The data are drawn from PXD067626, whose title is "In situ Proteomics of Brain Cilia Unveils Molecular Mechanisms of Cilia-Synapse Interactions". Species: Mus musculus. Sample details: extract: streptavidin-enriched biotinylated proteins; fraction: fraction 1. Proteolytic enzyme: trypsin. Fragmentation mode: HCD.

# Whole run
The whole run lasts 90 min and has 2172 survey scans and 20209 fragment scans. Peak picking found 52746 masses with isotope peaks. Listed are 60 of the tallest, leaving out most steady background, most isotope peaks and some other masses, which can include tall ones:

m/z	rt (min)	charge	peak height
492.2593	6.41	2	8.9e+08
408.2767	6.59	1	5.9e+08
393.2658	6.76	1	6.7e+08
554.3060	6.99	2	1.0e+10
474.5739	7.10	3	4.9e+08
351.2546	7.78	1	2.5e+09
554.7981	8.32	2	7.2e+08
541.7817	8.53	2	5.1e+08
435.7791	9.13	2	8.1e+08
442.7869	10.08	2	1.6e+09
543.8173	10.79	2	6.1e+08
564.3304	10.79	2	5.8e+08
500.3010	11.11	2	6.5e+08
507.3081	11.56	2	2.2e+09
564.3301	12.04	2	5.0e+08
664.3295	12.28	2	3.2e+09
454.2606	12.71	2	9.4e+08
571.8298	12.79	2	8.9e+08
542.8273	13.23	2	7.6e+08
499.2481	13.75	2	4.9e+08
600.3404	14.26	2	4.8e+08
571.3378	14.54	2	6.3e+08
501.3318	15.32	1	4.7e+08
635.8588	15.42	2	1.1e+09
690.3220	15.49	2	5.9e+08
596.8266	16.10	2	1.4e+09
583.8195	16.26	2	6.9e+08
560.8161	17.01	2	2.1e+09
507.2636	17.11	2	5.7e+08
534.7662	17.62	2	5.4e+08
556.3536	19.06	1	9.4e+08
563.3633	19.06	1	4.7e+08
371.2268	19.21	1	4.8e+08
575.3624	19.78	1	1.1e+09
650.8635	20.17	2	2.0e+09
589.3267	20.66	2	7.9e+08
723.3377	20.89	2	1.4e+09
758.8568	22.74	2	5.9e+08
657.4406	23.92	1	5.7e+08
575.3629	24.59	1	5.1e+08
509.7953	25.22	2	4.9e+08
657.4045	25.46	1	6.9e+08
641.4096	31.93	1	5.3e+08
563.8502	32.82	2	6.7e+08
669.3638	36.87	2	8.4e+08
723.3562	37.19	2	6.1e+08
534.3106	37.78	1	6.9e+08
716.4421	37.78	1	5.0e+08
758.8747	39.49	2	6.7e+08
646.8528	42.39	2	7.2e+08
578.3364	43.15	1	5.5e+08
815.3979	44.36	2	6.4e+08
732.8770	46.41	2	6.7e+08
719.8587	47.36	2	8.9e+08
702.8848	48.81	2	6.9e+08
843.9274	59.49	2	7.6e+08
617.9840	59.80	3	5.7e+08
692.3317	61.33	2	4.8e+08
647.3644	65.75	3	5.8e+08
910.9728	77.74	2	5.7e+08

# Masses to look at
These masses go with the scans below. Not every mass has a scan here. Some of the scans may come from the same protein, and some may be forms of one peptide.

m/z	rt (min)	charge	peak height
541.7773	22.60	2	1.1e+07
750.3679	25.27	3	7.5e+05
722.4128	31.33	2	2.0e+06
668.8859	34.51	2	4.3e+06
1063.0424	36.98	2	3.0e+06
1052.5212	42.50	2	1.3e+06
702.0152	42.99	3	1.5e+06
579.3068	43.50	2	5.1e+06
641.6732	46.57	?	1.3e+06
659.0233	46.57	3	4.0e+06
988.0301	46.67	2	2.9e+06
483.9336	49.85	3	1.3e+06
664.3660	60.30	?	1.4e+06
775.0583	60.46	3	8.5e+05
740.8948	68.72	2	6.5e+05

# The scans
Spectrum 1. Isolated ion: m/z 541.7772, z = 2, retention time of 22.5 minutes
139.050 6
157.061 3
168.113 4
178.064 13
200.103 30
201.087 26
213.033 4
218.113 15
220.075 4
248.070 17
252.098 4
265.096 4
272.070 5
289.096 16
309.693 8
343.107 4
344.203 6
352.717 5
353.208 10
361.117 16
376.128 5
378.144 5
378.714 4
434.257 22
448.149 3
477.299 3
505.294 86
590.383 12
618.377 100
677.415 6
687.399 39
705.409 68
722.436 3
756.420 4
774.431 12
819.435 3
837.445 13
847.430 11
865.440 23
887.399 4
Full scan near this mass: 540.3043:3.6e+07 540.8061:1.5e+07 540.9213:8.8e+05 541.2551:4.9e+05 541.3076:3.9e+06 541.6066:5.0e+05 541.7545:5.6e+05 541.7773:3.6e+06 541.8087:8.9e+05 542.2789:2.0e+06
Best candidate: (+304.21)-EALSC(+57.02)QA
Conf.: confident
Fragment assignments:
200.103  y2-H2O
201.087  y2-NH3
218.113  y2
220.075  int(SC(+57.02)-CO)
248.070  int(SC(+57.02))
289.096  int(C(+57.02)Q)
361.117  y3-NH3
376.128  int(SC(+57.02)Q)
378.144  y3
434.257  b1
448.149  y4-NH3
477.299  a2
505.294  b2
590.383  a3
618.377  b3
677.415  a4
687.399  b4-H2O
705.409  b4
837.445  a5
847.430  b5-H2O
865.440  b5

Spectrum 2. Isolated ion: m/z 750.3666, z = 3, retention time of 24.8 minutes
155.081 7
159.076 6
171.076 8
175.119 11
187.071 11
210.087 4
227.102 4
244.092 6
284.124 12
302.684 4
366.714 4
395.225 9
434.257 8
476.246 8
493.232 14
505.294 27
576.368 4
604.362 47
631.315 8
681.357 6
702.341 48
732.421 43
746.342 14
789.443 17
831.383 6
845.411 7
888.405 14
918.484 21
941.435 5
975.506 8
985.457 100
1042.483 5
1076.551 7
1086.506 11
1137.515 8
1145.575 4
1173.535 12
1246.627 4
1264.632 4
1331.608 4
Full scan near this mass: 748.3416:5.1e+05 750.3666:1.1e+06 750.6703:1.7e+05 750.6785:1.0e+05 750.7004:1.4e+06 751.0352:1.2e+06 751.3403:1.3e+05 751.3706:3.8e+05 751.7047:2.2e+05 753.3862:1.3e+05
Best candidate: (+304.21)-EAVQGEGTSTPGEPEATER
Conf.: confident
Fragment assignments:
155.081  int(PG)
159.076  int(GT)
175.119  y1
187.071  int(GE)
227.102  int(EP)
244.092  int(GEG)
284.124  int(PGE)
434.257  b1
476.246  y4
493.232  y9²⁺
505.294  b2
576.368  a3
604.362  b3
702.341  y6
732.421  b4
789.443  b5
831.383  y7
888.405  y8
918.484  b6
975.506  b7
985.457  y9
1076.551  b8
1086.506  y10
1145.575  b9-H2O
1173.535  y11
1246.627  b10-H2O
1264.632  b10
1331.608  y13

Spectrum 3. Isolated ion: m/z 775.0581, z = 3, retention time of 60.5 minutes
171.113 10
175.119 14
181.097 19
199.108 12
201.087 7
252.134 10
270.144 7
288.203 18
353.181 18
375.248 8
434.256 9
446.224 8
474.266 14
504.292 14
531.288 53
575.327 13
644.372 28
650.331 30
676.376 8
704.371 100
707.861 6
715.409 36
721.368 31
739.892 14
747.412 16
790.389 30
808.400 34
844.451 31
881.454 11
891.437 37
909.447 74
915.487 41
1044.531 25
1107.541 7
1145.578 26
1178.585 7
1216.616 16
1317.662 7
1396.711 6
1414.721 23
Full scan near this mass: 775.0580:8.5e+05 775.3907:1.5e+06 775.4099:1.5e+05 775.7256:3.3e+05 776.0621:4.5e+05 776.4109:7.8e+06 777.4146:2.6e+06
Best candidate: (+304.21)-ESEASTPTATEAEALGGELR
Conf.: confident
Fragment assignments:
171.113  int(LG)
175.119  y1
181.097  int(TP-H2O)
199.108  int(TP)
201.087  int(EA)
252.134  int(PTA-H2O)
270.144  int(PTA)
288.203  y2
434.256  b1
474.266  y4
531.288  y5
644.372  y6
650.331  b3
707.861  y14²⁺
715.409  y7
721.368  b4
790.389  b5-H2O
808.400  b5
844.451  y8
881.454  a6
891.437  b6-H2O
909.447  b6
915.487  y9
1044.531  y10
1107.541  b8
1145.578  y11
1178.585  b9
1216.616  y12
1317.662  y13
1396.711  y14-H2O
1414.721  y14

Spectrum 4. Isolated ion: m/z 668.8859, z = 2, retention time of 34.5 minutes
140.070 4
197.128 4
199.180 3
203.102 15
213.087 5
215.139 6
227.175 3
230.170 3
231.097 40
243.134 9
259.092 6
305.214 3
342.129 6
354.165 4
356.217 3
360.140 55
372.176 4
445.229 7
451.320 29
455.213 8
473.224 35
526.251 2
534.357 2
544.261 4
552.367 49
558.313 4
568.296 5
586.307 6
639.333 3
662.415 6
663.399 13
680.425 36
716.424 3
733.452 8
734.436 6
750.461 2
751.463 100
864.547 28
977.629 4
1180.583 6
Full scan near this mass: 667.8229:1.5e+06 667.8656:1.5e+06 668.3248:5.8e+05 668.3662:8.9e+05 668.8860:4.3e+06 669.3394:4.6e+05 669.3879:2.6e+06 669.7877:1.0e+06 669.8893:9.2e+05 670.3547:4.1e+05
Best candidate: TEELIAQTK(+304.21)
Conf.: confident
Fragment assignments:
199.180  int(LI-CO)
203.102  a2
213.087  b2-H2O
215.139  int(EL-CO)
227.175  int(LI)
231.097  b2
243.134  int(EL)
259.092  int(EE)
305.214  tag ion
342.129  b3-H2O
354.165  int(EEL-H2O)
356.217  int(ELI)
360.140  b3
372.176  int(EEL)
445.229  a4
451.320  y1
455.213  b4-H2O
473.224  b4
534.357  y2-H2O
552.367  y2
558.313  a5
568.296  b5-H2O
586.307  b5
639.333  b6-H2O
662.415  y3-H2O
663.399  y3-NH3
680.425  y3
733.452  y4-H2O
734.436  y4-NH3
751.463  y4
864.547  y5
977.629  y6

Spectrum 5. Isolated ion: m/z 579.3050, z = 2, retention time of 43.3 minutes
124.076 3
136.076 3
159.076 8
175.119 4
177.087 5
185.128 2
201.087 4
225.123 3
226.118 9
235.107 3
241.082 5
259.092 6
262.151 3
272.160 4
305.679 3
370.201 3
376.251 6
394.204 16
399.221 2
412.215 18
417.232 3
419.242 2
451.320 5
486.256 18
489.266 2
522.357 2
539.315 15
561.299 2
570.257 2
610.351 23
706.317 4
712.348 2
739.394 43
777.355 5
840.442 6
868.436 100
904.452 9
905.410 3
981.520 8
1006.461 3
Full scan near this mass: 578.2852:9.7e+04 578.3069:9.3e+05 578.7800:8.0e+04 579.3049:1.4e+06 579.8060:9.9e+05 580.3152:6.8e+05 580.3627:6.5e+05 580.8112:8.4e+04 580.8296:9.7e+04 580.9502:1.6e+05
Best candidate: (+304.21)-AYAEELAS
Conf.: confident
Fragment assignments:
136.076  immonium Y
159.076  y2-H2O
177.087  y2
185.128  int(LA)
201.087  int(AE)
235.107  int(YA)
241.082  int(EE-H2O)
259.092  int(EE)
272.160  y3-H2O
376.251  b1
539.315  b2
610.351  b3
739.394  b4
840.442  a5
868.436  b5
981.520  b6

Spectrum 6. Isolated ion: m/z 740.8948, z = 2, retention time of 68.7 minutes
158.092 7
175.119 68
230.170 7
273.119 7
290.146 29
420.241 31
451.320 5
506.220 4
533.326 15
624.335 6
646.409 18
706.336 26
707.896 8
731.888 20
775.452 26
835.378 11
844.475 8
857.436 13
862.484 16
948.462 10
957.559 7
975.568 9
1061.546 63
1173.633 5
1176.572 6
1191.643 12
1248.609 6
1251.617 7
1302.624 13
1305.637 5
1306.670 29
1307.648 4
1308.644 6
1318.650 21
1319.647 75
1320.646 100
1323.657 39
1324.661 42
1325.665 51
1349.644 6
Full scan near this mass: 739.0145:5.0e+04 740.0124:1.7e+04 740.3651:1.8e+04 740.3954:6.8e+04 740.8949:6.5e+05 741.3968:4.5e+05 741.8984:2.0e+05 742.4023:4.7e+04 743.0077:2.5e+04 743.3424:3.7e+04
Best candidate: (+304.21)-DLIESLSEDR
Conf.: confident
Fragment assignments:
158.092  y1-NH3
175.119  y1
273.119  y2-NH3
290.146  y2
420.241  b1
506.220  y4
533.326  b2
646.409  b3
706.336  y6
731.888  precursor-H2O²⁺
775.452  b4
835.378  y7
844.475  b5-H2O
862.484  b5
948.462  y8
957.559  b6-H2O
975.568  b6
1061.546  y9
1173.633  b8-H2O
1191.643  b8
1306.670  b9

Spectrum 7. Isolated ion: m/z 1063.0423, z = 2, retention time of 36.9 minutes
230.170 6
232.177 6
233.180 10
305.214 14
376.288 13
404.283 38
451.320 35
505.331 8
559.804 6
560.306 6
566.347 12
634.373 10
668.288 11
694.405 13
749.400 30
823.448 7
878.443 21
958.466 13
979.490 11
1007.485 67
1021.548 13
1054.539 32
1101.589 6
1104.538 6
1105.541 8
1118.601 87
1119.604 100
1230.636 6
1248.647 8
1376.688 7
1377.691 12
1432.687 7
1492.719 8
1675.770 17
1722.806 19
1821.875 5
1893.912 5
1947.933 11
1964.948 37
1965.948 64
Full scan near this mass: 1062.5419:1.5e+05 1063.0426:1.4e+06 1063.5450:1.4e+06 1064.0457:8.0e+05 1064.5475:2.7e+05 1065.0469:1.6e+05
Best candidate: (+304.21)-VTEDEEPPTEQDK(+304.21)
Conf.: confident
Fragment assignments:
305.214  tag ion
376.288  a1
404.283  b1
451.320  y1
505.331  b2
559.804  y7²⁺
560.306  y7²⁺ isotope
566.347  y2
634.373  b3
668.288  int(PPTEQD)
694.405  y3
749.400  b4
823.448  y4
878.443  b5
979.490  a6
1007.485  b6
1021.548  y6
1054.539  precursor-NH3²⁺
1104.538  b7
1105.541  b7 isotope
1118.601  y7
1119.604  y7 isotope
1376.688  y9

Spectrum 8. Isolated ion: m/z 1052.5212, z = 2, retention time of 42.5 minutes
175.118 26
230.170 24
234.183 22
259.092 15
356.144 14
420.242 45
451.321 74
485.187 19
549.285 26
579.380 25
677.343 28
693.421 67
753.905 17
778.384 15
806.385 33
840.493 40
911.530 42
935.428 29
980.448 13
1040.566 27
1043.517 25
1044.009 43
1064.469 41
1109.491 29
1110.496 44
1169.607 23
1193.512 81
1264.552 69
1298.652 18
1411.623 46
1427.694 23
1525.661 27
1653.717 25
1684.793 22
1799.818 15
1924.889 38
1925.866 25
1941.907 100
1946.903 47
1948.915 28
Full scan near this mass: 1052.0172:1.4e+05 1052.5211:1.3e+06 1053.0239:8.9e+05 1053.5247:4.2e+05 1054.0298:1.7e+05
Best candidate: (+304.21)-DEQEEEEAFNQK(+304.21)
Conf.: confident
Fragment assignments:
259.092  int(EE)
420.242  b1
451.321  y1
549.285  b2
579.380  y2
677.343  b3
693.421  y3
778.384  y10²⁺
806.385  b4
840.493  y4
911.530  y5
935.428  b5
1040.566  y6
1043.517  precursor-H2O²⁺
1044.009  precursor-NH3²⁺
1064.469  b6
1169.607  y7
1193.512  b7
1264.552  b8
1298.652  y8
1411.623  b9
1427.694  y9
1525.661  b10
1653.717  b11
1684.793  y11

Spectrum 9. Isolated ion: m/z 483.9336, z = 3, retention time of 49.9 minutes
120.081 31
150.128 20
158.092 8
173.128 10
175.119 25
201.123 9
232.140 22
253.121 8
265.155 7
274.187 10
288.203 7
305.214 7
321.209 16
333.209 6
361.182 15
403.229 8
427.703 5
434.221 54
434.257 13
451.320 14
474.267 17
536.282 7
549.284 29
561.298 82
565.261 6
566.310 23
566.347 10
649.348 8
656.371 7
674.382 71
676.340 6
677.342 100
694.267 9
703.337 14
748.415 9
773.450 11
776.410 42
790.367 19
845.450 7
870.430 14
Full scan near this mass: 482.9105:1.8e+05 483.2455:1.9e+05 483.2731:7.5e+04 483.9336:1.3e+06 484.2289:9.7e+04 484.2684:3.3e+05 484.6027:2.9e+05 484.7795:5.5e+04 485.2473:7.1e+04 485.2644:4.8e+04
Best candidate: (+304.21)-EDQVLSLEGR
Conf.: confident
Fragment assignments:
158.092  y1-NH3
173.128  int(LS-CO)
175.119  y1
201.123  int(LS)
232.140  y2
305.214  tag ion
361.182  y3
434.257  b1
474.267  y4
549.284  b2
561.298  y5
649.348  a3
656.371  y6-H2O
674.382  y6
677.342  b3
748.415  a4
773.450  y7
776.410  b4

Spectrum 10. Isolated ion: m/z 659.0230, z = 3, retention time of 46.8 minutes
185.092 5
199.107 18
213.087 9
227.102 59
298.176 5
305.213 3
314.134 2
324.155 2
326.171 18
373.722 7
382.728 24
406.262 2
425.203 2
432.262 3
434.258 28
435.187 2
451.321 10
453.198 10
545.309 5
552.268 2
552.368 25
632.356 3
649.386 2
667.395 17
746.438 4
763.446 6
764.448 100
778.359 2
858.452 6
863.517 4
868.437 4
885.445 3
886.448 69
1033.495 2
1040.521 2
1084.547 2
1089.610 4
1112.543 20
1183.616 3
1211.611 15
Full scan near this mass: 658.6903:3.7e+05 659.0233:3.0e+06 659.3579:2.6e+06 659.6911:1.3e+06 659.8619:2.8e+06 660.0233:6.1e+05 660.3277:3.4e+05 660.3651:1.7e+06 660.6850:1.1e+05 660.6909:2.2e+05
Best candidate: (+304.21)-EPEPEPEVPDTK(+304.21)
Conf.: confident
Fragment assignments:
185.092  int(PD-CO)
199.107  int(PE-CO)
213.087  int(PD)
227.102  int(PE)
305.213  tag ion
314.134  int(PDT)
324.155  int(PEP)
326.171  int(PEV)
373.722  y4-H2O²⁺
382.728  y4²⁺
406.262  a1
432.262  y5²⁺
434.258  b1
451.321  y1
453.198  int(PEPE)
545.309  y7²⁺
552.268  int(PEPEV)
552.368  y2
632.356  a3
649.386  y3-H2O
667.395  y3
746.438  y4-H2O
764.448  y4
858.452  a5
863.517  y5
868.437  b5-H2O
886.448  b5
1084.547  a7
1089.610  y7
1112.543  b7
1183.616  a8
1211.611  b8

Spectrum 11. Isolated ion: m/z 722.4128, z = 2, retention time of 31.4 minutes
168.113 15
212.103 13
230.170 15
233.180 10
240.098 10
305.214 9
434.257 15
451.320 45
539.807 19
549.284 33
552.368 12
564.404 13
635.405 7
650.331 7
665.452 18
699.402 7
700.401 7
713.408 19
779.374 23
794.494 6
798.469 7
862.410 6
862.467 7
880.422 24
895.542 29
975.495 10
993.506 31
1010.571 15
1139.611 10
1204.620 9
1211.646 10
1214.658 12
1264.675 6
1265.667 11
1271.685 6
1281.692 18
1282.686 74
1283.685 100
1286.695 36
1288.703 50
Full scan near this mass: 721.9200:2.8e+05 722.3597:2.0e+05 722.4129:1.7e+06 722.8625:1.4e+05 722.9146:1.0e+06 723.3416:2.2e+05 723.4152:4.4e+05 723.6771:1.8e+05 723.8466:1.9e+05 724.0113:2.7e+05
Best candidate: (+304.21)-EDTETIK(+304.21)
Conf.: confident
Fragment assignments:
305.214  tag ion
434.257  b1
451.320  y1
549.284  b2
564.404  y2
650.331  b3
665.452  y3
713.408  precursor-H2O²⁺
779.374  b4
794.494  y4
862.410  b5-H2O
880.422  b5
895.542  y5
975.495  b6-H2O
993.506  b6
1010.571  y6

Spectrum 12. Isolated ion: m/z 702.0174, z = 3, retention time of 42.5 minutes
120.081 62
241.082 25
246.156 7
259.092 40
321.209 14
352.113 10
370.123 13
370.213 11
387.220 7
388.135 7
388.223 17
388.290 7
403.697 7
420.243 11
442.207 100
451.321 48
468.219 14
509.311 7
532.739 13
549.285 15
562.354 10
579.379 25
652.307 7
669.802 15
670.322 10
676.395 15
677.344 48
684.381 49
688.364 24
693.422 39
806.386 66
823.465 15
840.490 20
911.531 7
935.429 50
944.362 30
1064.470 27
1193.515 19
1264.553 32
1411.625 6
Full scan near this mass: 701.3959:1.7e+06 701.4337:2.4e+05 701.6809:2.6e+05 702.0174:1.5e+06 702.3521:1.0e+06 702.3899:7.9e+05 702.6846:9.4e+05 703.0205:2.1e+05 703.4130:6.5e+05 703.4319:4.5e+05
The same neutral mass as scan 8, at another charge and at about the same time. The peaks in common include that scan's b7, b8, b9, y1, y2, y3, y4 and y5.
Best candidate: (+304.21)-DEQEEEEAFNQK(+304.21)
Conf.: confident
Fragment assignments:
120.081  immonium F
241.082  int(EE-H2O)
259.092  int(EE)
370.123  int(EEE-H2O)
388.135  int(EEE)
420.243  b1
451.321  y1
549.285  b2
562.354  y2-NH3
579.379  y2
676.395  y3-NH3
677.344  b3
693.422  y3
806.386  b4
823.465  y4-NH3
840.490  y4
911.531  y5
935.429  b5
1064.470  b6
1193.515  b7
1264.553  b8
1411.625  b9

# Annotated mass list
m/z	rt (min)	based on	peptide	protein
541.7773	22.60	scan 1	(+304.21)-EALSC(+57.02)QA	Hsdl1
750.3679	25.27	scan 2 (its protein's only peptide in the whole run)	(+304.21)-EAVQGEGTSTPGEPEATER	Mast1 (rests on one peptide)
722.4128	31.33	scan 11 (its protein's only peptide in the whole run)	(+304.21)-EDTETIK(+304.21)	Gfpt1 (rests on one peptide)
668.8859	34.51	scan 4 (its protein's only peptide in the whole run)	TEELIAQTK(+304.21)	Nln (rests on one peptide)
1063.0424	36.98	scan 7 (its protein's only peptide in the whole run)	(+304.21)-VTEDEEPPTEQDK(+304.21)	Ipo11 (rests on one peptide)
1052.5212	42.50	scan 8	(+304.21)-DEQEEEEAFNQK(+304.21)	Cacna1e
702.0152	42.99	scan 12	(+304.21)-DEQEEEEAFNQK(+304.21)	Cacna1e
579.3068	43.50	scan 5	(+304.21)-AYAEELAS	Hsdl1
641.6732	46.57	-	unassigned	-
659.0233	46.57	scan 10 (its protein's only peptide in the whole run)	(+304.21)-EPEPEPEVPDTK(+304.21)	Mrps5 (rests on one peptide)
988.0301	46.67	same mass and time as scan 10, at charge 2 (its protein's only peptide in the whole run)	(+304.21)-EPEPEPEVPDTK(+304.21)	Mrps5 (rests on one peptide)
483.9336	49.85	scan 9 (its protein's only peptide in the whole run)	(+304.21)-EDQVLSLEGR	Pars2 (rests on one peptide)
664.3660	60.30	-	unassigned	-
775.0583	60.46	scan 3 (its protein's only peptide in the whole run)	(+304.21)-ESEASTPTATEAEALGGELR	Frmd5 (rests on one peptide)
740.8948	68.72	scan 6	(+304.21)-DLIESLSEDR	Rb1cc1

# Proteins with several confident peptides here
- Scans 1 and 5: 2 peptides of Inactive hydroxysteroid dehydrogenase-like protein 1 (Hsdl1, Q8BTX9). These scans cover residues 82-89 and 324-330 of its 330 residues.